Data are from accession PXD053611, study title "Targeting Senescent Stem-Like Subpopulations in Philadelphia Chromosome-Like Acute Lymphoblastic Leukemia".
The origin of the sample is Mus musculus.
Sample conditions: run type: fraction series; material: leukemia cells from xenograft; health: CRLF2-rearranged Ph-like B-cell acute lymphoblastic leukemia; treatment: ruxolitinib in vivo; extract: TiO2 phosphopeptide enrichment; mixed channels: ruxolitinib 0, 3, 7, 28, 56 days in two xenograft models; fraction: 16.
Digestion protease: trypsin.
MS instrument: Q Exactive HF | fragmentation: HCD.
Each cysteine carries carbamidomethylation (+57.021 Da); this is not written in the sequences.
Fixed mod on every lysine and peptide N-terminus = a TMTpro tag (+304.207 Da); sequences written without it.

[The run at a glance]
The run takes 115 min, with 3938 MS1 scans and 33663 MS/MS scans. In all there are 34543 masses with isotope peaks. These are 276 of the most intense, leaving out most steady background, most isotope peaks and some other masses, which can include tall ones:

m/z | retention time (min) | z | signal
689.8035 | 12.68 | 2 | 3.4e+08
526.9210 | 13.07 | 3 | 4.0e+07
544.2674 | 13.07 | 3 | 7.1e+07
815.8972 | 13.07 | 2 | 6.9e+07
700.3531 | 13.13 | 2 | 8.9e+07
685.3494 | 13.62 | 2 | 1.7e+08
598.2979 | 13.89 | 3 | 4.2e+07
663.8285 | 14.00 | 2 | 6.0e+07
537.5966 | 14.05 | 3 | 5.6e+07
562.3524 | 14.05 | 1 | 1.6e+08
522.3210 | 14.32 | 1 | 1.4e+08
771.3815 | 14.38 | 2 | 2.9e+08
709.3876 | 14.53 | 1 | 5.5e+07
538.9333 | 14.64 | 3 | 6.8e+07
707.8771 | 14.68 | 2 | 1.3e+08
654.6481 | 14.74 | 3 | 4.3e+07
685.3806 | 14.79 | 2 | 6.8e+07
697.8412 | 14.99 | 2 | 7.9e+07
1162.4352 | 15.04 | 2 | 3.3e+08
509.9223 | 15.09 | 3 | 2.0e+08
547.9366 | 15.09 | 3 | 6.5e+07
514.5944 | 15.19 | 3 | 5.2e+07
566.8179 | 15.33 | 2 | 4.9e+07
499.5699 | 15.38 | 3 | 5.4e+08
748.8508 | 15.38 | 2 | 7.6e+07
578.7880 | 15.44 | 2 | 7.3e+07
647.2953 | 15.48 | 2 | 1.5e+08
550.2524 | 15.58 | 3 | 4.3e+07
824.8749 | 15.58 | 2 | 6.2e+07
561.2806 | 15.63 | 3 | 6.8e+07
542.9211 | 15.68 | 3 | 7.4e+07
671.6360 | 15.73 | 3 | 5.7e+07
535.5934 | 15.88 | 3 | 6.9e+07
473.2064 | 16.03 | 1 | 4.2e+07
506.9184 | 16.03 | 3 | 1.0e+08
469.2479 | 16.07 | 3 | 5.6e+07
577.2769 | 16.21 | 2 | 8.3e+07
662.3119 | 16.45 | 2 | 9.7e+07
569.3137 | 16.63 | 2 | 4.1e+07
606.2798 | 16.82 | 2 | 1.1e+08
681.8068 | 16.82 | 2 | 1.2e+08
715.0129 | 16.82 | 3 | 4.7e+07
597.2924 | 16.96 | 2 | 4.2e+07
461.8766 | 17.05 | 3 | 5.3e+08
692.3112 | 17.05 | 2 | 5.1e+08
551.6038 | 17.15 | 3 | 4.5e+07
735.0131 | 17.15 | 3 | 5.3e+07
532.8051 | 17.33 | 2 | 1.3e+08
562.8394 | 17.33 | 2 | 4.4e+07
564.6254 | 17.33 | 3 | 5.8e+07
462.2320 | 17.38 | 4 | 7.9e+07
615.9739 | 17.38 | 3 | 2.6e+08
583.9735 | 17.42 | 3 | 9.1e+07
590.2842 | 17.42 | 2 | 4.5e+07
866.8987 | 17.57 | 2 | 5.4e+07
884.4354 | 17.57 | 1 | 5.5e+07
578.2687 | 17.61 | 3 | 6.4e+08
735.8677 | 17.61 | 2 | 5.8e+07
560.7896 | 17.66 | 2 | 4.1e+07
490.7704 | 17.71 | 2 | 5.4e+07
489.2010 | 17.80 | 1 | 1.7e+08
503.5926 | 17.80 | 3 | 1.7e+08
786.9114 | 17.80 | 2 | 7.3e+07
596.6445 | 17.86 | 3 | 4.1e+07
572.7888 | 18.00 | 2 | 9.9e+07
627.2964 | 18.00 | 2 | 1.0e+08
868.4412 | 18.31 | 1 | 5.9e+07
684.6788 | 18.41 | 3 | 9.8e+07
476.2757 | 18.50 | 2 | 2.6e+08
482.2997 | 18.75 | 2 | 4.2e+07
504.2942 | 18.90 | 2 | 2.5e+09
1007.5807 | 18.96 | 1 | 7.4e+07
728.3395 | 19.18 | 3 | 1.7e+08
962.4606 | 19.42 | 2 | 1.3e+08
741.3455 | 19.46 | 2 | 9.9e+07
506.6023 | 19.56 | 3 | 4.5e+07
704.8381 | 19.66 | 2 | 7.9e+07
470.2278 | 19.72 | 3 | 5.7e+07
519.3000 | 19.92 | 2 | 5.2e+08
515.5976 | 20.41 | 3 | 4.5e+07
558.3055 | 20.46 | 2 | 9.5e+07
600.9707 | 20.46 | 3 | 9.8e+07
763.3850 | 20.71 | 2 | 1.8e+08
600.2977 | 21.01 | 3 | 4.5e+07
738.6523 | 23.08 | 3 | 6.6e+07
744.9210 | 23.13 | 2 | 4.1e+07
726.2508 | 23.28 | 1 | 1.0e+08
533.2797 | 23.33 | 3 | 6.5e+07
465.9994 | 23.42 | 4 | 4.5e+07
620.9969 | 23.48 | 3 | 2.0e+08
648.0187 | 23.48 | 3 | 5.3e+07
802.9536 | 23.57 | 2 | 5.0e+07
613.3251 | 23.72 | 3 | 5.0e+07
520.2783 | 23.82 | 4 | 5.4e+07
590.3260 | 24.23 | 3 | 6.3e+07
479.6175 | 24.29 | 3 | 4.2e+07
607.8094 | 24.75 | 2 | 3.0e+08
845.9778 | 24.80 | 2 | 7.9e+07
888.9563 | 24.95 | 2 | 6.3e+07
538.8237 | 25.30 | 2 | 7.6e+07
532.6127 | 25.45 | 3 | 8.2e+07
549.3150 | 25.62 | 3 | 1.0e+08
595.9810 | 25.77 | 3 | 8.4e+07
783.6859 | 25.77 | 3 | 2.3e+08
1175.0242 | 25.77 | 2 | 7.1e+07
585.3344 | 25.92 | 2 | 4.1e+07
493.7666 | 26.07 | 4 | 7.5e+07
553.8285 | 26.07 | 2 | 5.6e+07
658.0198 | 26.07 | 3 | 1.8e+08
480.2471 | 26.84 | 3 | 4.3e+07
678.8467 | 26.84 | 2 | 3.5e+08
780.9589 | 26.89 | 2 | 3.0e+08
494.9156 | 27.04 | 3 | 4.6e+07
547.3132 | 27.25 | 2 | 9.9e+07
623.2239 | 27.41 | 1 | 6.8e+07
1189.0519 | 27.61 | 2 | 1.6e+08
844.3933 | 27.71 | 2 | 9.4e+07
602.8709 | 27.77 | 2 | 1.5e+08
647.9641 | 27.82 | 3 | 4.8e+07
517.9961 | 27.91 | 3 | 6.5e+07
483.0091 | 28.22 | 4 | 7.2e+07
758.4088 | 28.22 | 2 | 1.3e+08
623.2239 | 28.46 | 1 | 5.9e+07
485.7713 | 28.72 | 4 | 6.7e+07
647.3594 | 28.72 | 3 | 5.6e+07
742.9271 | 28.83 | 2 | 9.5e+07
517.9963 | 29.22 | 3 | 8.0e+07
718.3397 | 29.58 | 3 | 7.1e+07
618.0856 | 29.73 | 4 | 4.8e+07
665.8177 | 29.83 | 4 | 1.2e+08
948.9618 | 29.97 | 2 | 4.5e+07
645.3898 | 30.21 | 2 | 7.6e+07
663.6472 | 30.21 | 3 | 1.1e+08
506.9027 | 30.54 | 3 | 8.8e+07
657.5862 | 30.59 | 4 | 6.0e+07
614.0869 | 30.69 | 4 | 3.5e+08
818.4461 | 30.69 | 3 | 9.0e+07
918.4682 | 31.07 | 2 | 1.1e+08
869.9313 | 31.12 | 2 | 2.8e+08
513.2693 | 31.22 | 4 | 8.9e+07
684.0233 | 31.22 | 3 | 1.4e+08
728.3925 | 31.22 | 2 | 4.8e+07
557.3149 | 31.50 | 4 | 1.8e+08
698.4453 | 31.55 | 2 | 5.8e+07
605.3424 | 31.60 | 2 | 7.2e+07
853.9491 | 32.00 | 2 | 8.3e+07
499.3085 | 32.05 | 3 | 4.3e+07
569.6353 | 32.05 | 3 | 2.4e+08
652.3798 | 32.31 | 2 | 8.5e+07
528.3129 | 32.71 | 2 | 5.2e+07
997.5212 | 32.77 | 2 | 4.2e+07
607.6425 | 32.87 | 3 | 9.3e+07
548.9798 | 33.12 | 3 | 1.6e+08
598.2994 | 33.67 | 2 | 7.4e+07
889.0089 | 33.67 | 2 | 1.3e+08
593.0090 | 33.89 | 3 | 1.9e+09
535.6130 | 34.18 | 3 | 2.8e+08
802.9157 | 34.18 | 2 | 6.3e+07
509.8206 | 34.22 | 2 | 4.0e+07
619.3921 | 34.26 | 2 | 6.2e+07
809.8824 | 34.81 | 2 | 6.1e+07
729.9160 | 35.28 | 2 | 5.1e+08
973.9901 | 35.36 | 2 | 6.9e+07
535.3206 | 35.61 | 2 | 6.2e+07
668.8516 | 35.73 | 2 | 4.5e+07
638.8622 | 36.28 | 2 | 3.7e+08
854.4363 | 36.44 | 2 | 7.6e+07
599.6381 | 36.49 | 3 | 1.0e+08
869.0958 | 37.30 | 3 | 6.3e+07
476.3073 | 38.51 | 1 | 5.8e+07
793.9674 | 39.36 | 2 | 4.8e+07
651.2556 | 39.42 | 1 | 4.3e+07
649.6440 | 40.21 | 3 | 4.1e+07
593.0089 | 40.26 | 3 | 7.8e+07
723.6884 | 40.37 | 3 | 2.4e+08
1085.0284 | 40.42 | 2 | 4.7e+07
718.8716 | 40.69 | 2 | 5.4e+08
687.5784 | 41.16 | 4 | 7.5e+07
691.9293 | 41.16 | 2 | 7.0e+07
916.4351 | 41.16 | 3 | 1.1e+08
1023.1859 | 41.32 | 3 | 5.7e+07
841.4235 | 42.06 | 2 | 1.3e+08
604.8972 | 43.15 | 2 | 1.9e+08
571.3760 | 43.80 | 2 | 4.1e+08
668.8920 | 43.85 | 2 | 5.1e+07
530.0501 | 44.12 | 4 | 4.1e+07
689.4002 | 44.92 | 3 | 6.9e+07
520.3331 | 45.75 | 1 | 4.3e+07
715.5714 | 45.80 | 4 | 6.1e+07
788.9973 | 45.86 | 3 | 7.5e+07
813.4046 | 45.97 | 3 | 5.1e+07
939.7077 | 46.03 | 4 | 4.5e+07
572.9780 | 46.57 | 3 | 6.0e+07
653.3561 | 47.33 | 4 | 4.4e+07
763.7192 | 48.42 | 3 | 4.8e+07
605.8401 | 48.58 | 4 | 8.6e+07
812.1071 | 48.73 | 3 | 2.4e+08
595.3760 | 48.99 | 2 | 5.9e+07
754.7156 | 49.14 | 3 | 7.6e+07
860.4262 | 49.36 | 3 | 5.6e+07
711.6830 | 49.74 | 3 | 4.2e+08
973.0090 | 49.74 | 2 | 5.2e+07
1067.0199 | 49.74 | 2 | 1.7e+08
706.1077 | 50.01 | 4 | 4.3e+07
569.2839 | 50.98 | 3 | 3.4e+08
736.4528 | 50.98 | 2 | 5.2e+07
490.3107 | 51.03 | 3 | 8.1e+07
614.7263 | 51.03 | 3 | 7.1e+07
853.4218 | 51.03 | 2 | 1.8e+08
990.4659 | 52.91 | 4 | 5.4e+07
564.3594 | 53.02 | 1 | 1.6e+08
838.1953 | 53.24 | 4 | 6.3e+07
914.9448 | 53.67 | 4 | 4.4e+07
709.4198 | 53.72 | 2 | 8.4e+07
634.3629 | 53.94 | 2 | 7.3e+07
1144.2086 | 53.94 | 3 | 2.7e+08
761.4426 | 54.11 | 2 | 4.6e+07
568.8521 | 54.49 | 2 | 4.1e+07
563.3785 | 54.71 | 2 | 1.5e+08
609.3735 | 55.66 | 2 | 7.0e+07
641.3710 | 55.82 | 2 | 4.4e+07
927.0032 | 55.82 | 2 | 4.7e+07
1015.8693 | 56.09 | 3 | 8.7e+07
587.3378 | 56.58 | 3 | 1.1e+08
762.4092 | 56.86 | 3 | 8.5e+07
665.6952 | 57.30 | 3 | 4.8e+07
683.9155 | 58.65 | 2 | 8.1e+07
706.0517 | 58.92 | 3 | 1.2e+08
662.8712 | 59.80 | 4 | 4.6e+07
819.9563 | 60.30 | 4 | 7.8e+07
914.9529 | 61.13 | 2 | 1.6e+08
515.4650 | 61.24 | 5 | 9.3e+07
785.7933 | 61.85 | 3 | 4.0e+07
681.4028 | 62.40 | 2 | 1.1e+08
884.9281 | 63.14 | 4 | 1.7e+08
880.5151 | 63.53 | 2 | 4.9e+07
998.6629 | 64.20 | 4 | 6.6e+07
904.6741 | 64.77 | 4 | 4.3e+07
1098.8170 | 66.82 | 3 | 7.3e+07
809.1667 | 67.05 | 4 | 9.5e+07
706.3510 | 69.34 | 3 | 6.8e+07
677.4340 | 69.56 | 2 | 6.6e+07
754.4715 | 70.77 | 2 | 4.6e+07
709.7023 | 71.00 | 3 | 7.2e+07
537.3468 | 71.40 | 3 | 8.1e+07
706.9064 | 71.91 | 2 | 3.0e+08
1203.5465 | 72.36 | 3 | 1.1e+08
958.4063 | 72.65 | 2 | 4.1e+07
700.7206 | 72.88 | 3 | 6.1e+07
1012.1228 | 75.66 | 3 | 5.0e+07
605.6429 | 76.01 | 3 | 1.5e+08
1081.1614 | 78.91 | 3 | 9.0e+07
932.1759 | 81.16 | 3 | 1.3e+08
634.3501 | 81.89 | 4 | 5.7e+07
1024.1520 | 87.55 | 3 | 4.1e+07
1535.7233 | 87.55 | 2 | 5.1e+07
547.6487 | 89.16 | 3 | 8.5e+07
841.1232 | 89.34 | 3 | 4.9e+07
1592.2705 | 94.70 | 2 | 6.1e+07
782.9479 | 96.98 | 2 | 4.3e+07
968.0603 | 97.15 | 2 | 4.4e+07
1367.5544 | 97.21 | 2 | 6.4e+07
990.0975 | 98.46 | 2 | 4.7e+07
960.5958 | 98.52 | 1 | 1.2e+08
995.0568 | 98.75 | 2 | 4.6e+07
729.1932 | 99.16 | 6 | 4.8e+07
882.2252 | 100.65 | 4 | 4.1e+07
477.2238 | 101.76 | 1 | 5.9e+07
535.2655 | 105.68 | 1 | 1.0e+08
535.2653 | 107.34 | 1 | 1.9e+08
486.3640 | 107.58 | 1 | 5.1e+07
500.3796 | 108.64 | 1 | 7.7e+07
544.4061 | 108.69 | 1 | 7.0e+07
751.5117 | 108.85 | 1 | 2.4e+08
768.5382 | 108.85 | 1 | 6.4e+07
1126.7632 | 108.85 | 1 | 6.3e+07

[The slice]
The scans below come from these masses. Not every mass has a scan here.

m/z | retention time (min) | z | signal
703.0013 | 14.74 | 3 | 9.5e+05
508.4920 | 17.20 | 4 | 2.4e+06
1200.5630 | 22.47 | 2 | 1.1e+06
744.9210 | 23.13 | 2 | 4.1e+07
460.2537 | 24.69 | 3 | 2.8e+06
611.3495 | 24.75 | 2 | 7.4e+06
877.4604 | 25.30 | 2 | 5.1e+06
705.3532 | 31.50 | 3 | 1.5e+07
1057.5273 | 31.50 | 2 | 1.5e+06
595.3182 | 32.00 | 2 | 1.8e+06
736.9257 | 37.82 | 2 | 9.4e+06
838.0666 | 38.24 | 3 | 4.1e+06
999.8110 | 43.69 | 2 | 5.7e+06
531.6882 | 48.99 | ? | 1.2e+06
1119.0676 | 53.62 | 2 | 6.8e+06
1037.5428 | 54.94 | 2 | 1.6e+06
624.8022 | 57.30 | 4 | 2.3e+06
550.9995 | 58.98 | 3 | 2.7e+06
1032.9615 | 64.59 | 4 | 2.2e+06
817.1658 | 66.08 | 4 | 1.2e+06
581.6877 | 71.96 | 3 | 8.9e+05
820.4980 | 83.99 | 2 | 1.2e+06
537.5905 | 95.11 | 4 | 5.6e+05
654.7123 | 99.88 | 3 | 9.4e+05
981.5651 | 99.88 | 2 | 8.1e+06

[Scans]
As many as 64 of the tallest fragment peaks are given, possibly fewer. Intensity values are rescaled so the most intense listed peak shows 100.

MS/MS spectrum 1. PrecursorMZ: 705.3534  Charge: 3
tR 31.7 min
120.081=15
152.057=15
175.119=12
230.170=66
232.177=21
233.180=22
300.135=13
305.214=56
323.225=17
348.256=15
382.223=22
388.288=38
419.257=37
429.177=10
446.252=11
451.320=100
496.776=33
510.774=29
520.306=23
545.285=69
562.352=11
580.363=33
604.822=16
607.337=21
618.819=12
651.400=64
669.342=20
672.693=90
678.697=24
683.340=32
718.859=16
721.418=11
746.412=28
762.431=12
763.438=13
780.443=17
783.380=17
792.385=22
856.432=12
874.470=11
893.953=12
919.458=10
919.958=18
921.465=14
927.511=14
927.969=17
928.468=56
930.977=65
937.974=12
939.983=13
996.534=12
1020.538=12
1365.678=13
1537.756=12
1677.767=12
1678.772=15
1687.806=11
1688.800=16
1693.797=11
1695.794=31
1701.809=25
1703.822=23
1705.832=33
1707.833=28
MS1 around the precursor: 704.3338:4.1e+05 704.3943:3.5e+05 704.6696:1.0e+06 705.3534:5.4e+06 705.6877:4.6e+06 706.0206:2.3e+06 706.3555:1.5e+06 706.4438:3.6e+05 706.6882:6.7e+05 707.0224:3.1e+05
ID: NTSRQES(ph)FEAEK
Posterior probability: 0.99
Fragment annotation:
ion	m/z
y1	451.32
y2	580.36
y3	651.40
y4	780.44
y5	927.51
y11	1695.79
b1	419.26
b2	520.31
b3	607.34
b4	763.44
b4(2+)	382.22
b5(2+)	446.25
b6	1020.54
b6(2+)	510.77
y2-H2O	562.35
y4-H2O	762.43
y6-H3PO4	996.53
y11-H2O	1677.77
y11-NH3	1678.77
b4-NH3	746.41
b5-NH3	874.47
b7-H3PO4(2+)	545.29
b8-H3PO4(2+)	618.82
b9-H3PO4	1365.68
b9-H3PO4(2+)	683.34
b10-H3PO4(2+)	718.86
b11-H3PO4(2+)	783.38
p-H3PO4(3+)	672.69
immonium F	120.08
cleaved tag	305.21

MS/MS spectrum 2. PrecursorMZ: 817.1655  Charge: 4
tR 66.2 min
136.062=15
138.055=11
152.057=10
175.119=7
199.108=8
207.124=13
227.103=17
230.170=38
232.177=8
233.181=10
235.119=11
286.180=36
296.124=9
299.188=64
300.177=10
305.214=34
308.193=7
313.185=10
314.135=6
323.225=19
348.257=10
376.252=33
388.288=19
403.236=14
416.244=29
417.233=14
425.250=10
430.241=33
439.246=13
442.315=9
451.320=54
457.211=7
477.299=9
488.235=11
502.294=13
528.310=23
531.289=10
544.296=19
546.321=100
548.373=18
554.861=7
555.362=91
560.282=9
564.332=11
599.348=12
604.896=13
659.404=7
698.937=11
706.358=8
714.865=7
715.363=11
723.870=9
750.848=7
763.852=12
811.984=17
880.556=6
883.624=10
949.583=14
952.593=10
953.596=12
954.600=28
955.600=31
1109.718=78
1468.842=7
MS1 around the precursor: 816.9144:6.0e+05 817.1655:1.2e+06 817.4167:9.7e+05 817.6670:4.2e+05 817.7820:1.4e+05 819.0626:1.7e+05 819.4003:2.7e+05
ID: ATS(ph)PPHLDGTS(ph)NPESTVPEKK at M+1
Posterior probability: 0.55
Lower-ranked matches: ATS(ph)PPHLDGT(ph)SNPESTVPEKK at M+1 [0.40]
These differ only in where the modification sits.
Fragment annotation, assuming the first:
ion	m/z
y1	451.32
y2	883.62
y2(2+)	442.32
y4	1109.72
y4(2+)	555.36
y5(2+)	604.90
y7(2+)	698.94
y9(2+)	811.98
b1	376.25
b2	477.30
b6(2+)	488.24
b3-H3PO4	546.32
b6-H3PO4(2+)	439.25
a1	348.26
int PES-H2O	296.12
int PES	314.14
int PPHLD	560.28
int PEK	659.40
cleaved tag	305.21

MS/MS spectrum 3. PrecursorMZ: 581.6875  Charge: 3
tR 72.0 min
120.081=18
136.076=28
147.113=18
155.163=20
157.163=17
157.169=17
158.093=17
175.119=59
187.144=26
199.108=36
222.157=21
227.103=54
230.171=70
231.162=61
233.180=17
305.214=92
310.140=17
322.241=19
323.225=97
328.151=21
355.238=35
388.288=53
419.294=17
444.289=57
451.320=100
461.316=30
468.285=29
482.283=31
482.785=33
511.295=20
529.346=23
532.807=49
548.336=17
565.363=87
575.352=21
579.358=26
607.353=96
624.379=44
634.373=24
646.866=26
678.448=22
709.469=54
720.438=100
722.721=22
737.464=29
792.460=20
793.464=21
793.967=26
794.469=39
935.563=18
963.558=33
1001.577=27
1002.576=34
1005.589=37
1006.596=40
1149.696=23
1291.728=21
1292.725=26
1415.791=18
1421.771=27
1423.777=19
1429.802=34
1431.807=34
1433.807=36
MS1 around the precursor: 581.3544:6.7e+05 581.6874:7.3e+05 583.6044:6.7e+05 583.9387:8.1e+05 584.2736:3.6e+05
ID: RYIPETLNK at M+1
Posterior probability: 0.99
Fragment annotation:
ion	m/z
y1	451.32
y2	565.36
y3	678.45
y6	1005.59
b1	461.32
b1(2+)	231.16
b2	624.38
b3	737.46
b5	963.56
b5(2+)	482.28
b6(2+)	532.81
b8	1291.73
y2-NH3	548.34
b2-NH3	607.35
b3-NH3	720.44
a3	709.47
a5	935.56
p-H2O(3+)	575.35
int PET-H2O	310.14
int PET	328.15
immonium Y	136.08
cleaved tag	305.21
b5(2+)+i	482.79
y6+i	1006.60
b8+i	1292.73

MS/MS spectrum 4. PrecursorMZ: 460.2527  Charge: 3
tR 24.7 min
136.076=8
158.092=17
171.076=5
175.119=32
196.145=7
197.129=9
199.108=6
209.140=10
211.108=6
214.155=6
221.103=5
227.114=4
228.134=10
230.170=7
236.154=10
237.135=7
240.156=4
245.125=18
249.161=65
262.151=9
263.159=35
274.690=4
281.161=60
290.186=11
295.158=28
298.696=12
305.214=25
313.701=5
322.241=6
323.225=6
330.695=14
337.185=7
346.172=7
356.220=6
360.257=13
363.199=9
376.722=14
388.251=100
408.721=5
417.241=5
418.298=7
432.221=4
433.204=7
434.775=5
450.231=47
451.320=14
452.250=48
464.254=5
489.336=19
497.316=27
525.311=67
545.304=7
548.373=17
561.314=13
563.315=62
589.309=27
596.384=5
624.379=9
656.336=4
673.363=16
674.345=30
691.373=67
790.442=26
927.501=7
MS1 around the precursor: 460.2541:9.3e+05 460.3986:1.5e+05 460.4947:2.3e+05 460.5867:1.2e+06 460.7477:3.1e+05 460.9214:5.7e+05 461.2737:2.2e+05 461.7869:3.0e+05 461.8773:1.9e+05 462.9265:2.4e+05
ID: M(ox)HVQLSTSR
Posterior probability: 0.99
Fragment annotation:
ion	m/z
y1	175.12
y2	262.15
y3	363.20
y4	450.23
y5	563.32
y6	691.37
y7	790.44
y8	927.50
y8(2+)	464.25
b1	452.25
b2	589.31
b2(2+)	295.16
b4(2+)	408.72
y1-NH3	158.09
y2-NH3	245.13
y3-NH3	346.17
y4-H2O	432.22
y4-NH3	433.20
y5-H2O	545.30
y6-H2O	673.36
y6-NH3	674.35
y6-H2O(2+)	337.19
b2-CH4SO	525.31
b3-CH4SO	624.38
a2	561.31
int HV-CO	209.14
int VQ	228.13
int HV	237.14
cleaved tag	305.21

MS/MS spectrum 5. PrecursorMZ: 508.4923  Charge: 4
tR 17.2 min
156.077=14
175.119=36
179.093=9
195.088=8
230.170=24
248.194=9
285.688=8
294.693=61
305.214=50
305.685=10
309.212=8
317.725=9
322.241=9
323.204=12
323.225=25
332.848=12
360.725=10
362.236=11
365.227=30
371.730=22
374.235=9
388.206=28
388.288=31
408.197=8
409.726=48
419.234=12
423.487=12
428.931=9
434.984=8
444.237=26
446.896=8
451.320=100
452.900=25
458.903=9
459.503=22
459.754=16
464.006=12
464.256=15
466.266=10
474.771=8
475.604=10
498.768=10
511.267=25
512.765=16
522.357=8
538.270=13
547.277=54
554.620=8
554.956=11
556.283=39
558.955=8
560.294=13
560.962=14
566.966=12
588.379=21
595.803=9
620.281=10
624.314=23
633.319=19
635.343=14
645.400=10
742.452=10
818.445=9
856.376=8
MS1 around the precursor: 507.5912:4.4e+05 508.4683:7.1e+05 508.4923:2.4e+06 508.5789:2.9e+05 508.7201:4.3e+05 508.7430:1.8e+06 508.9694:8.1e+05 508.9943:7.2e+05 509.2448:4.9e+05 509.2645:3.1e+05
ID: GQRGDS(ph)HS(ph)PGHK
Posterior probability: 0.99
Fragment annotation:
ion	m/z
y1	451.32
y2	588.38
y2(2+)	294.69
y3	645.40
y3(2+)	323.20
y4	742.45
y4(2+)	371.73
b1	362.24
b5	818.45
b5(2+)	409.73
y6-H3PO4(2+)	474.77
b6-H3PO4(2+)	444.24
b7-H3PO4(2+)	512.77
cleaved tag	305.21

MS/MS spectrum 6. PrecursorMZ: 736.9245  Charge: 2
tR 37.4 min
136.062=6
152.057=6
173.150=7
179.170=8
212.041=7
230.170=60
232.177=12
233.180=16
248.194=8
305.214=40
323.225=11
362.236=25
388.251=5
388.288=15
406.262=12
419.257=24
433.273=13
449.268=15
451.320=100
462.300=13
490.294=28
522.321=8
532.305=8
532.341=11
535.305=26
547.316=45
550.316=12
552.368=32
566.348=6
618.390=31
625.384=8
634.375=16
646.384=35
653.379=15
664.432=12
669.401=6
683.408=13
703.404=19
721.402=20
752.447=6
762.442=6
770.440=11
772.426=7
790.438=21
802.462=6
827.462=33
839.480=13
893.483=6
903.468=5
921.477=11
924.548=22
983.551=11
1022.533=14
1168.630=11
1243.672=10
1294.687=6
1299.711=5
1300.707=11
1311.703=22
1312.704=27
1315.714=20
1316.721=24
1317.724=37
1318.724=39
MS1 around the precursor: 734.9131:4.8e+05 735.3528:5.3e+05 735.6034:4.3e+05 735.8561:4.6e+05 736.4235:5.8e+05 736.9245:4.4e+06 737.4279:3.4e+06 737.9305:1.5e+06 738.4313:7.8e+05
ID: GGAGVGSMTK
Posterior probability: 0.99
Fragment annotation:
ion	m/z
y1	451.32
y2	552.37
y3	683.41
y4	770.44
y5	827.46
y7	983.55
b1	362.24
b2	419.26
b3	490.29
b4	547.32
b5	646.38
b6	703.40
b7	790.44
b8	921.48
b9	1022.53
b7-H2O	772.43
b8-H2O	903.47
a3	462.30
a5	618.39
a7	762.44
a8	893.48
cleaved tag	305.21

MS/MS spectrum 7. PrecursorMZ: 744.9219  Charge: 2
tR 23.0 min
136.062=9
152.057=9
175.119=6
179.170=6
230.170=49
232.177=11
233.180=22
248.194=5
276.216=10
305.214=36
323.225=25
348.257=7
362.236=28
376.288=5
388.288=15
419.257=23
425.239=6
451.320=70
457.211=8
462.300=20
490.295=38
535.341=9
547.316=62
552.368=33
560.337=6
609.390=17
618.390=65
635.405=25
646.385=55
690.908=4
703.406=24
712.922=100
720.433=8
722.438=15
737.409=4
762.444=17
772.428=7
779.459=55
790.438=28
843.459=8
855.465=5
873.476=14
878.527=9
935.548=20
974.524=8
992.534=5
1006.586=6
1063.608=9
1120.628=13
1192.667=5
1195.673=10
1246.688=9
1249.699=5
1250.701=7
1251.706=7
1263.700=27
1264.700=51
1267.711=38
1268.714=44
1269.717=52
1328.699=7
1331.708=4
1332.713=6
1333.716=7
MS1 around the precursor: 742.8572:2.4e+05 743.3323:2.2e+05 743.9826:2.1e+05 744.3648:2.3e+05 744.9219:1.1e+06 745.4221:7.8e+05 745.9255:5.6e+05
Against scan 6, this peptide measures about 15.99 Da heavier. Recurring here: that scan's b2, b3, b4, b5, b6, b7, y1 and y2. Shifted by that mass: that scan's y5 to 843.46.
ID: GGAGVGSM(ox)TK
Posterior probability: 0.99
Fragment annotation:
ion	m/z
y1	451.32
y2	552.37
y5	843.46
b1	362.24
b2	419.26
b3	490.30
b4	547.32
b5	646.39
b6	703.41
b7	790.44
y2-NH3	535.34
y3-CH4SO	635.41
y4-CH4SO	722.44
y5-CH4SO	779.46
y6-CH4SO	878.53
y7-CH4SO	935.55
y8-CH4SO	1006.59
y9-CH4SO	1063.61
b7-H2O	772.43
b8-CH4SO	873.48
b9-CH4SO	974.52
a3	462.30
a5	618.39
a7	762.44
p-CH4SO(2+)	712.92
cleaved tag	305.21

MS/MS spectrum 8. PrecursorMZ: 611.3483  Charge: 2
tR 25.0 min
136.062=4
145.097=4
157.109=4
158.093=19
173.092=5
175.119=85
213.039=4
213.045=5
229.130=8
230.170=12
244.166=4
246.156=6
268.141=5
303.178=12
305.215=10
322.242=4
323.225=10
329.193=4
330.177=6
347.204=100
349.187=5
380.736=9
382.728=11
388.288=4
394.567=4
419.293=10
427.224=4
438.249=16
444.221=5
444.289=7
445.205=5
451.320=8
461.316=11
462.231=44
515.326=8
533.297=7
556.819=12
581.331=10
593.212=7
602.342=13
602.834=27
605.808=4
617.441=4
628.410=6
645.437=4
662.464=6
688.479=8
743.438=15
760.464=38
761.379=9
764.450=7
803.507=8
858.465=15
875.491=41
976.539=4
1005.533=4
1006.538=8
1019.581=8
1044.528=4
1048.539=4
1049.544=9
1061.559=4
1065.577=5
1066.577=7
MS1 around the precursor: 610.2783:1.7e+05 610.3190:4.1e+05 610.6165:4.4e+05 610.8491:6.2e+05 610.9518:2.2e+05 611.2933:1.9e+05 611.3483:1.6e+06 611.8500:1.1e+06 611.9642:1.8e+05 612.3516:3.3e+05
ID: RALDDTAR
Posterior probability: 0.99
Fragment annotation:
ion	m/z
y1	175.12
y2	246.16
y3	347.20
y4	462.23
y7	761.38
b1	461.32
b3	645.44
b4	760.46
b4(2+)	380.74
b5	875.49
b5(2+)	438.25
b6	976.54
y1-H2O	157.11
y1-NH3	158.09
y2-NH3	229.13
y3-H2O	329.19
y3-NH3	330.18
y4-H2O	444.22
y4-NH3	445.21
b2-NH3	515.33
b3-NH3	628.41
b4-NH3	743.44
b5-NH3	858.47
a3	617.44
p-H2O(2+)	602.34
p-NH3(2+)	602.83
int TA-CO	145.10
int TA	173.09
cleaved tag	305.22

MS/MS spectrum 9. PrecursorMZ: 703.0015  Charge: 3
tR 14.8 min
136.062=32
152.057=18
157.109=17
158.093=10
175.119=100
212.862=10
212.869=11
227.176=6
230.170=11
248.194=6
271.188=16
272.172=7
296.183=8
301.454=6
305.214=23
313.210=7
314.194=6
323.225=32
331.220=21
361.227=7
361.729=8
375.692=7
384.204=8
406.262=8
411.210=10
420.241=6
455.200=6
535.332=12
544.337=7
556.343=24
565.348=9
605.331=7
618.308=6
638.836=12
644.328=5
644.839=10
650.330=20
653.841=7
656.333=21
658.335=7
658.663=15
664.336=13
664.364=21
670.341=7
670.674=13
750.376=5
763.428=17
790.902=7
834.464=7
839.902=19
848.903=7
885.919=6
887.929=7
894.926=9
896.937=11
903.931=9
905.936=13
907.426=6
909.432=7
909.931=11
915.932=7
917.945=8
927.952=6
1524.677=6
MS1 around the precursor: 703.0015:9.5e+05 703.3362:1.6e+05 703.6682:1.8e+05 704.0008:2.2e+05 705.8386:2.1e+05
ID: TGSGGVASSSES(ph)NRDRR
Posterior probability: 0.30
Lower-ranked matches: TGSGGVASSS(ph)ESNRDRR [0.20]; TGSGGVAS(ph)SSESNRDRR [0.20]; TGSGGVASS(ph)SESNRDRR [0.20]
These differ only in where the modification sits.
Fragment annotation, assuming the first:
ion	m/z
y1	175.12
y2	331.22
b1	406.26
b5	664.36
b6	763.43
b7	834.46
y1-H2O	157.11
y1-NH3	158.09
y2-H2O	313.21
y2-NH3	314.19
b15-H3PO4(2+)	839.90
b16-H3PO4(2+)	917.95
p-H3PO4(3+)	670.34
cleaved tag	305.21
p-H3PO4(3+)+i	670.67

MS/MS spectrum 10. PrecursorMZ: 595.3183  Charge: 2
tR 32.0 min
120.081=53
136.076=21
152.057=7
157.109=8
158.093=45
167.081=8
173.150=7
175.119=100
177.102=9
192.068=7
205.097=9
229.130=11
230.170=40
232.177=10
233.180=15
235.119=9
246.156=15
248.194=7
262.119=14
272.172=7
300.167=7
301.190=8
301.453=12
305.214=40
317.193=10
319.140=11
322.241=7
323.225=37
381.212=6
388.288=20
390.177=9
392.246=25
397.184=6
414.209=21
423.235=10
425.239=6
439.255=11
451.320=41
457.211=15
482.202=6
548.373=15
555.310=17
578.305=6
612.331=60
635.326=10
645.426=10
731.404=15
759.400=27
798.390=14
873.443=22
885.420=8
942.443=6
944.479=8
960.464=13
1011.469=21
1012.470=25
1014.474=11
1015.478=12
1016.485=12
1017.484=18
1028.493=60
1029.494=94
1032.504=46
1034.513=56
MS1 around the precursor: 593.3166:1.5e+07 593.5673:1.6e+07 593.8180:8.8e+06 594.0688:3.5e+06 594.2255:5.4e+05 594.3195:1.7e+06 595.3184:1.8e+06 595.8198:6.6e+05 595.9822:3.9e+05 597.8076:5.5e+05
ID: SYGFNAAR
Posterior probability: 0.99
Fragment annotation:
ion	m/z
y1	175.12
y2	246.16
y3	317.19
y5	578.31
y6	635.33
y7	798.39
b1	392.25
b2	555.31
b3	612.33
b4	759.40
b5	873.44
b6	944.48
y1-H2O	157.11
y1-NH3	158.09
y2-NH3	229.13
y3-NH3	300.17
y4-NH3	414.21
a4	731.40
int GFN	319.14
int GFNA	390.18
int YGFN	482.20
immonium F	120.08
immonium Y	136.08
cleaved tag	305.21

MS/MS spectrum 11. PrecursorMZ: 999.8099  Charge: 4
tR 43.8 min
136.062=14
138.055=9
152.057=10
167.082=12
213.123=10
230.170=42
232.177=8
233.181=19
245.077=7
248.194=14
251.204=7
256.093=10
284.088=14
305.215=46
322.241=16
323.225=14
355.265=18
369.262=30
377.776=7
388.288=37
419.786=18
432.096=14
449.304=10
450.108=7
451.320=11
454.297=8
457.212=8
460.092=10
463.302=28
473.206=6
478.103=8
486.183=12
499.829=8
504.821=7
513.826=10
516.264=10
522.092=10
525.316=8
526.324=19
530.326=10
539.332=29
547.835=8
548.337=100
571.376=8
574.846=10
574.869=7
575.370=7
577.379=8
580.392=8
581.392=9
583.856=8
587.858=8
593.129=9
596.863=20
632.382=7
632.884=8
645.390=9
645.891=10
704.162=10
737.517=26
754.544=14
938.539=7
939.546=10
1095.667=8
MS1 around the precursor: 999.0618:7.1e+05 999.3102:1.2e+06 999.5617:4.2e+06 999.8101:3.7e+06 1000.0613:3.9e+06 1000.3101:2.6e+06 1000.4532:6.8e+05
ID: not identified

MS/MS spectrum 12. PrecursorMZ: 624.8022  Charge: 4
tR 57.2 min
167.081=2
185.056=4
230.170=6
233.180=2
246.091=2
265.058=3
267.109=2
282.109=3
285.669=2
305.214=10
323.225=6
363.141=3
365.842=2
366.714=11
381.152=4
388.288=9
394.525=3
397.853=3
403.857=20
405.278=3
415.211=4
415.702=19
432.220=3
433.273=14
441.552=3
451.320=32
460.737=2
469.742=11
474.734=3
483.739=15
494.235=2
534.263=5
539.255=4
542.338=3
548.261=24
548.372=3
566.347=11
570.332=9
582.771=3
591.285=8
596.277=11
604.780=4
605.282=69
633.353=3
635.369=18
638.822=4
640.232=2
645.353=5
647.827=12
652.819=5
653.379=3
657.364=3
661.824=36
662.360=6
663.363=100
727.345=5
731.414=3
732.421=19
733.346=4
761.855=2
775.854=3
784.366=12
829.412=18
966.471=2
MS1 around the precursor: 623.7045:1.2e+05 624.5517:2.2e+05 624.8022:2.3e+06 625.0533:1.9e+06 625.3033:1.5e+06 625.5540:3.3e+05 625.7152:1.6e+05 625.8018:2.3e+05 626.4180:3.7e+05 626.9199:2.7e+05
ID: QHSGDHENLMNVPS(ph)DK
Posterior probability: 0.99
Fragment annotation:
ion	m/z
y1	451.32
y2	566.35
y3	733.35
y4(2+)	415.70
b1	433.27
b2	570.33
b2(2+)	285.67
b3	657.36
b5	829.41
b5(2+)	415.21
b6	966.47
b6(2+)	483.74
b7(2+)	548.26
b7(3+)	365.84
b8(2+)	605.28
b8(3+)	403.86
b9(2+)	661.82
b9(3+)	441.55
b10(2+)	727.35
b11(2+)	784.37
y3-H3PO4	635.37
y4-H3PO4	732.42
y4-H3PO4(2+)	366.71
b6-H2O(2+)	474.73
b7-H2O(2+)	539.26
b8-H2O(2+)	596.28
b9-H2O(2+)	652.82
b11-NH3(2+)	775.85
a1	405.28
a2	542.34
int MN	246.09
int PS(ph)	265.06
int HE	267.11
int HEN-H2O	363.14
int HEN	381.15
int HENL	494.24
cleaved tag	305.21

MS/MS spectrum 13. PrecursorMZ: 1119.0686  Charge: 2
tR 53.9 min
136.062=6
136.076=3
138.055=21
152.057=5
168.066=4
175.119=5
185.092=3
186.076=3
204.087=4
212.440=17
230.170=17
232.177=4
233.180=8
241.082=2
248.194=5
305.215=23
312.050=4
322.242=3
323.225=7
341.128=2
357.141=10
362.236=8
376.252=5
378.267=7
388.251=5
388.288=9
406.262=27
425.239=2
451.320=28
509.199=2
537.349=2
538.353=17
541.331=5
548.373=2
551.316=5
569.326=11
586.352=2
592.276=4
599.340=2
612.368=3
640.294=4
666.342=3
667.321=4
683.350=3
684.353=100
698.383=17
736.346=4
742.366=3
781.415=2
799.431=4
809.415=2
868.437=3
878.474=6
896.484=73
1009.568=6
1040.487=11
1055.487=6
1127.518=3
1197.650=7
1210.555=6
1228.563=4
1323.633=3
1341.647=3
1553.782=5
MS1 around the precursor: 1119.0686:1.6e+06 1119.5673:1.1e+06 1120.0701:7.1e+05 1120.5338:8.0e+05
ID: TYDPSGDSTLPTCSK
Posterior probability: 0.99
Fragment annotation:
ion	m/z
y1	451.32
y2	538.35
y3	698.38
y4	799.43
y5	896.48
y6	1009.57
y8	1197.65
y12	1553.78
b1	406.26
b2	569.33
b3	684.35
b5	868.44
b7	1040.49
b8	1127.52
b9	1228.56
b10	1341.65
y4-H2O	781.42
y5-H2O	878.47
b2-H2O	551.32
b3-H2O	666.34
b9-H2O	1210.56
b10-H2O	1323.63
a1	378.27
a2	541.33
int PS	185.09
int DPSG	357.14
immonium Y	136.08
cleaved tag	305.22

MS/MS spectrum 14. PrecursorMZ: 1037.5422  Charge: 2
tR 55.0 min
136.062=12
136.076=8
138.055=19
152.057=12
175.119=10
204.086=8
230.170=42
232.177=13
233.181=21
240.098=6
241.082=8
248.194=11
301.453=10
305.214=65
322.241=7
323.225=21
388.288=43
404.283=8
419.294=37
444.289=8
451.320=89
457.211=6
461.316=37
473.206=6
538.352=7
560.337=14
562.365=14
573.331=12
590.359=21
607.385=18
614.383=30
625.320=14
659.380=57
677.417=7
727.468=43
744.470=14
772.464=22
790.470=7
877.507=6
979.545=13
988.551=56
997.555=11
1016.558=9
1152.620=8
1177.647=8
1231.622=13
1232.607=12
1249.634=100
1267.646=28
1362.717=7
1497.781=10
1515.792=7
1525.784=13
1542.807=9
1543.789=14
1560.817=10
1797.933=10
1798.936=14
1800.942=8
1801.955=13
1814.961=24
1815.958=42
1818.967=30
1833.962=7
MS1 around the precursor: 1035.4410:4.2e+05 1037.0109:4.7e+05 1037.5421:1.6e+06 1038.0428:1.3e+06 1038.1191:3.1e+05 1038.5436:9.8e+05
ID: RESLST(ph)SSDLYK
Posterior probability: 0.80
Lower-ranked matches: RESLSTSS(ph)DLYK [0.05]
These differ only in where the modification sits.
Fragment annotation, assuming the first:
ion	m/z
y1	451.32
y2	614.38
y3	727.47
y6	1016.56
b1	461.32
b2	590.36
b4	790.47
b5	877.51
y11-H3PO4	1515.79
b2-NH3	573.33
b3-H2O	659.38
b4-H2O	772.46
b9-H3PO4	1249.63
b9-H3PO4(2+)	625.32
b10-H3PO4	1362.72
b11-H3PO4	1525.78
a2	562.37
p-H3PO4(2+)	988.55
immonium Y	136.08
cleaved tag	305.21

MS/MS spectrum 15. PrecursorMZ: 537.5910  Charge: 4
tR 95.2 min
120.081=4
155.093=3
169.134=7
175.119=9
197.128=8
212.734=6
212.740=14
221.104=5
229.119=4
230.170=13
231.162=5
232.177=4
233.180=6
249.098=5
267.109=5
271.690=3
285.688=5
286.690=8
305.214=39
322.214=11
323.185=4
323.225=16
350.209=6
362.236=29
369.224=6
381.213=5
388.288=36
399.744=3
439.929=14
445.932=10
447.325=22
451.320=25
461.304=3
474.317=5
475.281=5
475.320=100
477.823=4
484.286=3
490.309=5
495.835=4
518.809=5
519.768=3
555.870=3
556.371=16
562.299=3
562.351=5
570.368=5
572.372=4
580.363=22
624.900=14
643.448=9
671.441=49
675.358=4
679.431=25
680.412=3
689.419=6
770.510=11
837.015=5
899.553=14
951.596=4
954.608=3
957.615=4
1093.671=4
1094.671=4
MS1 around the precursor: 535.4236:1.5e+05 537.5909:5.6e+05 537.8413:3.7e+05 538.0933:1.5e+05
ID: GIPVVEHKVEK
Posterior probability: 0.99
Fragment annotation:
ion	m/z
y1	451.32
y2	580.36
y3	679.43
y4(2+)	556.37
y5(2+)	624.90
y6(2+)	689.42
y9(2+)	837.02
b1	362.24
b2	475.32
b3	572.37
b4	671.44
b5	770.51
b6	899.55
b7(2+)	518.81
b8(3+)	490.31
y2-H2O	562.35
y6-H2O(2+)	680.41
a2	447.33
a4	643.45
int PV-CO	169.13
int PV	197.13
int VE	229.12
int EH-H2O	249.10
int EH	267.11
int PVVEH	562.30
int HK	570.37
cleaved tag	305.21

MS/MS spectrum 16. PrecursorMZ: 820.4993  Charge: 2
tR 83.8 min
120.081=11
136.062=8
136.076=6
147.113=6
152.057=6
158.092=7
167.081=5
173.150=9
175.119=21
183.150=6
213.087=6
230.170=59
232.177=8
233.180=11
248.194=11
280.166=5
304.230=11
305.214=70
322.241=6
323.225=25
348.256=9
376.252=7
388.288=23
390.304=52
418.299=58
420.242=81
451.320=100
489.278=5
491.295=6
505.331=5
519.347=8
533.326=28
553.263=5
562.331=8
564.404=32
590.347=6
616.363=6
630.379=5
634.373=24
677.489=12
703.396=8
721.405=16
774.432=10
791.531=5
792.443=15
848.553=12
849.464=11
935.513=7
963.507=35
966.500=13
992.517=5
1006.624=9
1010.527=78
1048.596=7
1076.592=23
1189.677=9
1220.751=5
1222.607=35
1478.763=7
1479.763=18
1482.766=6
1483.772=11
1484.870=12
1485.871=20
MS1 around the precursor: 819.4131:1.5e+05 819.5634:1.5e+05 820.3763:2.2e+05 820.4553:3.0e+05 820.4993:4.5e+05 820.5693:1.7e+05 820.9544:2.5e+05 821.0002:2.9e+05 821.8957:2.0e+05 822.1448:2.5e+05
ID: DLTSAGNLLK
Posterior probability: 0.99
Fragment annotation:
ion	m/z
y1	451.32
y2	564.40
y3	677.49
y4	791.53
y5	848.55
y7	1006.62
y9	1220.75
b1	420.24
b2	533.33
b3	634.37
b4	721.41
b5	792.44
b6	849.46
b7	963.51
b8	1076.59
b9	1189.68
b3-H2O	616.36
b4-H2O	703.40
b5-H2O	774.43
a2	505.33
a7	935.51
a8	1048.60
cleaved tag	305.21

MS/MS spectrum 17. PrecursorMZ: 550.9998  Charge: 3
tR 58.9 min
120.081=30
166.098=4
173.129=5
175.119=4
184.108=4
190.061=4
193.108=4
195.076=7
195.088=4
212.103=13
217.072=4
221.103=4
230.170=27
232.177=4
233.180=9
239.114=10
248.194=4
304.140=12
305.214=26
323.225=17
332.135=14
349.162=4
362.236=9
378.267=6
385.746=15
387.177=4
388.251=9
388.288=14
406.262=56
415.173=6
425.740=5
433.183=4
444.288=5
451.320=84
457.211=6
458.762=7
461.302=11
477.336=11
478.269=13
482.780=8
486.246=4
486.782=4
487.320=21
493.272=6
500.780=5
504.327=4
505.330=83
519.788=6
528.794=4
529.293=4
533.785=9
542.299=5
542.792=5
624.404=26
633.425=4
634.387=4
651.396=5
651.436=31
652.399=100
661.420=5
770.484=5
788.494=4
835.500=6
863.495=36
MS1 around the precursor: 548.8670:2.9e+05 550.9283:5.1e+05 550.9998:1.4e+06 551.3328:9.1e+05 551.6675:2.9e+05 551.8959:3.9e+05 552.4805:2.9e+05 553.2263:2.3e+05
ID: TVFPNHTVK
Posterior probability: 0.99
Fragment annotation:
ion	m/z
y1	451.32
y3	651.44
y4	788.49
b1	406.26
b2	505.33
b3	652.40
b5	863.50
b6(2+)	500.78
y3-H2O	633.43
y4-H2O	770.48
y4-H2O(2+)	385.75
b2-H2O	487.32
b3-H2O	634.39
b7-H2O(2+)	542.30
b7-NH3(2+)	542.79
a1	378.27
a2	477.34
a3	624.40
a5	835.50
int PN-CO	184.11
int PN	212.10
int HT-H2O	221.10
int HT	239.11
int PNH	349.16
immonium F	120.08
cleaved tag	305.21

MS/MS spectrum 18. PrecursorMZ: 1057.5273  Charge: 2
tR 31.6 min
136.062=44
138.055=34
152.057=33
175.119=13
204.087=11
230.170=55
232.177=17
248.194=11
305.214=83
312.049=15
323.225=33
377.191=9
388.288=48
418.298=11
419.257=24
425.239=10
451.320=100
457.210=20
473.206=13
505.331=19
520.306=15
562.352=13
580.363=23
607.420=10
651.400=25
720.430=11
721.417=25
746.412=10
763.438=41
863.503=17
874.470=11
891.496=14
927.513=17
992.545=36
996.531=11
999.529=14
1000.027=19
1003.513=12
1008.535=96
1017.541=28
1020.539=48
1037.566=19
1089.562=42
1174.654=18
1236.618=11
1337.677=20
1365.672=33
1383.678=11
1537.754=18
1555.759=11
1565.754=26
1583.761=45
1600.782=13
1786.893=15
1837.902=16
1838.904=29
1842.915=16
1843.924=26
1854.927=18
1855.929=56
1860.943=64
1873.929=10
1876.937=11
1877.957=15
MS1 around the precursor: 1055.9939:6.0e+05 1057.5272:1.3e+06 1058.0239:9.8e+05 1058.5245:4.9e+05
Same neutral mass as scan 1, in a different charge state and at about the same time. Shared peaks include that scan's b1, b2, b4, b6, y1, y2, y3 and y5.
ID: NTSRQES(ph)FEAEK
Posterior probability: 0.99
Fragment annotation:
ion	m/z
y1	451.32
y2	580.36
y3	651.40
y5	927.51
b1	419.26
b2	520.31
b4	763.44
b5	891.50
b6	1020.54
y2-H2O	562.35
y6-H3PO4	996.53
b4-NH3	746.41
b5-NH3	874.47
b6-NH3	1003.51
b7-H3PO4	1089.56
b9-H3PO4	1365.67
b11-H3PO4	1565.75
a5	863.50
a6	992.55
p-H3PO4(2+)	1008.54
cleaved tag	305.21

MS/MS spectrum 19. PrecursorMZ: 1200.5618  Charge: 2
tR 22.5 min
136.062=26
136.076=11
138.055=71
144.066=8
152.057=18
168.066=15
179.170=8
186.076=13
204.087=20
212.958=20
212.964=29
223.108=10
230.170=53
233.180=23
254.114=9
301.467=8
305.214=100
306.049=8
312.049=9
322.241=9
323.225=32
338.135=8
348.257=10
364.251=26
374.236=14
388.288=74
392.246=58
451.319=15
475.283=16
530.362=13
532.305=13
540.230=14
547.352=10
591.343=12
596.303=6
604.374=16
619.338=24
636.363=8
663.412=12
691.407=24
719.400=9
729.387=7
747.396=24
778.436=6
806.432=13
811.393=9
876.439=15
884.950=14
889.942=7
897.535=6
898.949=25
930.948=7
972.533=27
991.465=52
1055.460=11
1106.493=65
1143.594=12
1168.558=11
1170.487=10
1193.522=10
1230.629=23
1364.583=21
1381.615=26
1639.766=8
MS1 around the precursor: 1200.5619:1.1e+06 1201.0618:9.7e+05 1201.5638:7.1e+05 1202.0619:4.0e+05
ID: SM(ox)GSQEDDSGNKPSSYS
Posterior probability: 0.99
Fragment annotation:
ion	m/z
y5	540.23
y6	972.53
y8	1143.59
y9	1230.63
b1	392.25
b3	596.30
b5	811.39
b7	1055.46
b8	1170.49
b12(2+)	930.95
y3-H2O	338.14
b2-CH4SO	475.28
b3-CH4SO	532.31
b4-CH4SO	619.34
b5-CH4SO	747.40
b6-CH4SO	876.44
b7-CH4SO	991.47
b8-CH4SO	1106.49
b9-CH4SO	1193.52
b11-CH4SO	1364.58
a1	364.25
p-CH4SO(2+)	1168.56
immonium Y	136.08
cleaved tag	305.21

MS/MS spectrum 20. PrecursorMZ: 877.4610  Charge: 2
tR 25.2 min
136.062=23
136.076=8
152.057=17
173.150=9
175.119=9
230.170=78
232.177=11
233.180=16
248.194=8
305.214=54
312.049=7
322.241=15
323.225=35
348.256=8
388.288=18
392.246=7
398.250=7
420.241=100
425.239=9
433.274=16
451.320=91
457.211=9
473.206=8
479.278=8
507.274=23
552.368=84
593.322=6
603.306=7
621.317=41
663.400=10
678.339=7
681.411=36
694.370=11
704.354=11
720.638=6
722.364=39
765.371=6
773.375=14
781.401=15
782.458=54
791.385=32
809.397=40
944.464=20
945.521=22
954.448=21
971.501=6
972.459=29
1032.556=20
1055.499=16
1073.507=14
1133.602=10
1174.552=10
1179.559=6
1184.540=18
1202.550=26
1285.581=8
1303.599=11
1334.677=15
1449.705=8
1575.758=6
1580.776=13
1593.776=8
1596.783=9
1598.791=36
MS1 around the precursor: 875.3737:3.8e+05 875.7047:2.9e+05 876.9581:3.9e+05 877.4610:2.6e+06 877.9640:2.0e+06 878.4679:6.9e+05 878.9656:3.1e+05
ID: DSNTSYTETK
Posterior probability: 0.99
Fragment annotation:
ion	m/z
y1	451.32
y2	552.37
y3	681.41
y4	782.46
y5	945.52
y6	1032.56
y7	1133.60
y9	1334.68
b1	420.24
b2	507.27
b3	621.32
b4	722.36
b5	809.40
b6	972.46
b7	1073.51
b8	1202.55
b9	1303.60
y3-H2O	663.40
b3-H2O	603.31
b4-H2O	704.35
b5-H2O	791.39
b6-H2O	954.45
b7-H2O	1055.50
b8-H2O	1184.54
b9-H2O	1285.58
a1	392.25
a2	479.28
a3	593.32
a4	694.37
a5	781.40
a6	944.46
a8	1174.55
immonium Y	136.08
cleaved tag	305.21

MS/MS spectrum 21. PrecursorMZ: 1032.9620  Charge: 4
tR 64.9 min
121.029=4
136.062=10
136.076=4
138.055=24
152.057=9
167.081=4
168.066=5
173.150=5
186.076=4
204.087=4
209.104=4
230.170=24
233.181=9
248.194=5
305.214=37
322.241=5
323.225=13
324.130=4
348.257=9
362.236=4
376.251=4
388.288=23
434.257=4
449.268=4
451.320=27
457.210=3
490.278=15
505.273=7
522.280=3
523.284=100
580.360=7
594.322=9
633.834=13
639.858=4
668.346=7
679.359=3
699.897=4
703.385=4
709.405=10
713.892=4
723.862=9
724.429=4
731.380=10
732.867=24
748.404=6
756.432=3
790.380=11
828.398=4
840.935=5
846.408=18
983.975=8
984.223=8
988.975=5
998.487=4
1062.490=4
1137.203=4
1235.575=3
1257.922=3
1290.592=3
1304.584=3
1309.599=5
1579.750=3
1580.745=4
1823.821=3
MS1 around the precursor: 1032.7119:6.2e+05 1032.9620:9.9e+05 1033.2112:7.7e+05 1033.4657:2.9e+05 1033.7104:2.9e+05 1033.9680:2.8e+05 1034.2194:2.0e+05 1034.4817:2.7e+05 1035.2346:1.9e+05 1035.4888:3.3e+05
ID: not identified

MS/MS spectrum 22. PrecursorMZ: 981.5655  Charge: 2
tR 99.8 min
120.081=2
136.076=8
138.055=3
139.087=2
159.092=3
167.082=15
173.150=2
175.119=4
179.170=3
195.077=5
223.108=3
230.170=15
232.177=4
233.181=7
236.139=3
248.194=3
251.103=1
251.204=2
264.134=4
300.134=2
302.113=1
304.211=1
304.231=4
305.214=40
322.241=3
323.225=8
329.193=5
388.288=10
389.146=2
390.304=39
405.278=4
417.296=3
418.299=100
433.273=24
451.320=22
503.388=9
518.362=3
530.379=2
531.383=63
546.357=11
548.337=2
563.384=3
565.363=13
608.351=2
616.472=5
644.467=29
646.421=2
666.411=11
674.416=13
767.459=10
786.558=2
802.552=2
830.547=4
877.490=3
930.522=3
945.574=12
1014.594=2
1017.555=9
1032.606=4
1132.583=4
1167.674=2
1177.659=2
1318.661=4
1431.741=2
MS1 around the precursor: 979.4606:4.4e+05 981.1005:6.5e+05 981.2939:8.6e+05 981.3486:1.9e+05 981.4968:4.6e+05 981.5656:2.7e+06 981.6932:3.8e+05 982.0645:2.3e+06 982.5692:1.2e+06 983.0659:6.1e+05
ID: LIIWDSYTTNK
Posterior probability: 0.99
Fragment annotation:
ion	m/z
y1	451.32
y2	565.36
y3	666.41
y4	767.46
y5	930.52
y6	1017.56
y7	1132.58
y8	1318.66
y9	1431.74
b1	418.30
b2	531.38
b3	644.47
b4	830.55
b5	945.57
b6	1032.61
y2-NH3	548.34
b6-H2O	1014.59
b7-H2O	1177.66
a1	390.30
a2	503.39
a3	616.47
a4	802.55
int SY-CO	223.11
int SY	251.10
int WD	302.11
int WDS	389.15
immonium Y	136.08
immonium W	159.09
cleaved tag	305.21

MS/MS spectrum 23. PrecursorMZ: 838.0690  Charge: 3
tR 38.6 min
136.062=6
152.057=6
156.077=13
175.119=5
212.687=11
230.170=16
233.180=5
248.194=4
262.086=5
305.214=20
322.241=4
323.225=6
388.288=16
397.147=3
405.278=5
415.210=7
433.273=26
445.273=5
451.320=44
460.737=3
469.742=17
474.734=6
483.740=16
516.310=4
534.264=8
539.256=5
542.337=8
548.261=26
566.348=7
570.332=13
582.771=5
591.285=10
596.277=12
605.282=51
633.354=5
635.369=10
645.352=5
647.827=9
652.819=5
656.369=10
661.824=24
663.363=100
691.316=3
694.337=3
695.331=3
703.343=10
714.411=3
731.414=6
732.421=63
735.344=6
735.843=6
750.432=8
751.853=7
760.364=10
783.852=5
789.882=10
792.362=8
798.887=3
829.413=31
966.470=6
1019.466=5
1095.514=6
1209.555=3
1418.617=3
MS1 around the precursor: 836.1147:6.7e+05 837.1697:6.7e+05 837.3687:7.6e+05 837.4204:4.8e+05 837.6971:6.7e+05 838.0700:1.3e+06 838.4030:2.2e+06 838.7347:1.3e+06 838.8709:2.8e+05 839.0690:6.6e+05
Compared with scan 12, this peptide measures about 16.01 Da heavier. Shared peaks include scan 12's b5(2+), b6, b6(2+), b7(2+), b8(2+), b9(2+), y1 and y2. Shifted by that mass, divided by the ion's charge: that scan's b10(2+) to 735.34, b11(2+) to 792.36.
ID: QHSGDHENLM(ox)NVPS(ph)DK
Posterior probability: 0.99
Fragment annotation:
ion	m/z
y1	451.32
y2	566.35
b1	433.27
b2	570.33
b5	829.41
b5(2+)	415.21
b6	966.47
b6(2+)	483.74
b7	1095.51
b7(2+)	548.26
b8	1209.56
b8(2+)	605.28
b9(2+)	661.82
b10(2+)	735.34
b11(2+)	792.36
y3-H3PO4	635.37
y4-H3PO4	732.42
b6-H2O(2+)	474.73
b7-H2O(2+)	539.26
b8-H2O(2+)	596.28
b9-H2O(2+)	652.82
b11-NH3(2+)	783.85
a1	405.28
a2	542.34
int M(ox)N	262.09
int HSGD	397.15
cleaved tag	305.21
b10(2+)+i	735.84

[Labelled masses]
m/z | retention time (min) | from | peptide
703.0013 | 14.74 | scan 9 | TGSGGVASSSES(ph)NRDRR (site uncertain)
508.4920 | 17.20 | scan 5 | GQRGDS(ph)HS(ph)PGHK
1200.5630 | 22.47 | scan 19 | SM(ox)GSQEDDSGNKPSSYS
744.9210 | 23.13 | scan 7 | GGAGVGSM(ox)TK
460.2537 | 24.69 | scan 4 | M(ox)HVQLSTSR
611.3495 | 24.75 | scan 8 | RALDDTAR
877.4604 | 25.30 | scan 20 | DSNTSYTETK
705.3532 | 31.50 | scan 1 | NTSRQES(ph)FEAEK
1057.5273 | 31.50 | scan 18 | NTSRQES(ph)FEAEK
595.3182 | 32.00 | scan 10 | SYGFNAAR
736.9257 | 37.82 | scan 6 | GGAGVGSMTK
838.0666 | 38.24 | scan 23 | QHSGDHENLM(ox)NVPS(ph)DK
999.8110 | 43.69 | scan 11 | unassigned
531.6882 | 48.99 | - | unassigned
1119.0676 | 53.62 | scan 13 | TYDPSGDSTLPTCSK
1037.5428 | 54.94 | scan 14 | RESLST(ph)SSDLYK (site uncertain)
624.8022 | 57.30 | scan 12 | QHSGDHENLMNVPS(ph)DK
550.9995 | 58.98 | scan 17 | TVFPNHTVK
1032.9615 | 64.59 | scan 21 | unassigned
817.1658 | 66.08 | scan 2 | ATS(ph)PPHLDGTS(ph)NPESTVPEKK at M+1 (site uncertain)
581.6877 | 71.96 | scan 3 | RYIPETLNK at M+1
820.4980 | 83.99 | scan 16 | DLTSAGNLLK
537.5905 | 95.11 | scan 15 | GIPVVEHKVEK
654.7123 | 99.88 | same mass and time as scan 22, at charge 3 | LIIWDSYTTNK
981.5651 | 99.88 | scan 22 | LIIWDSYTTNK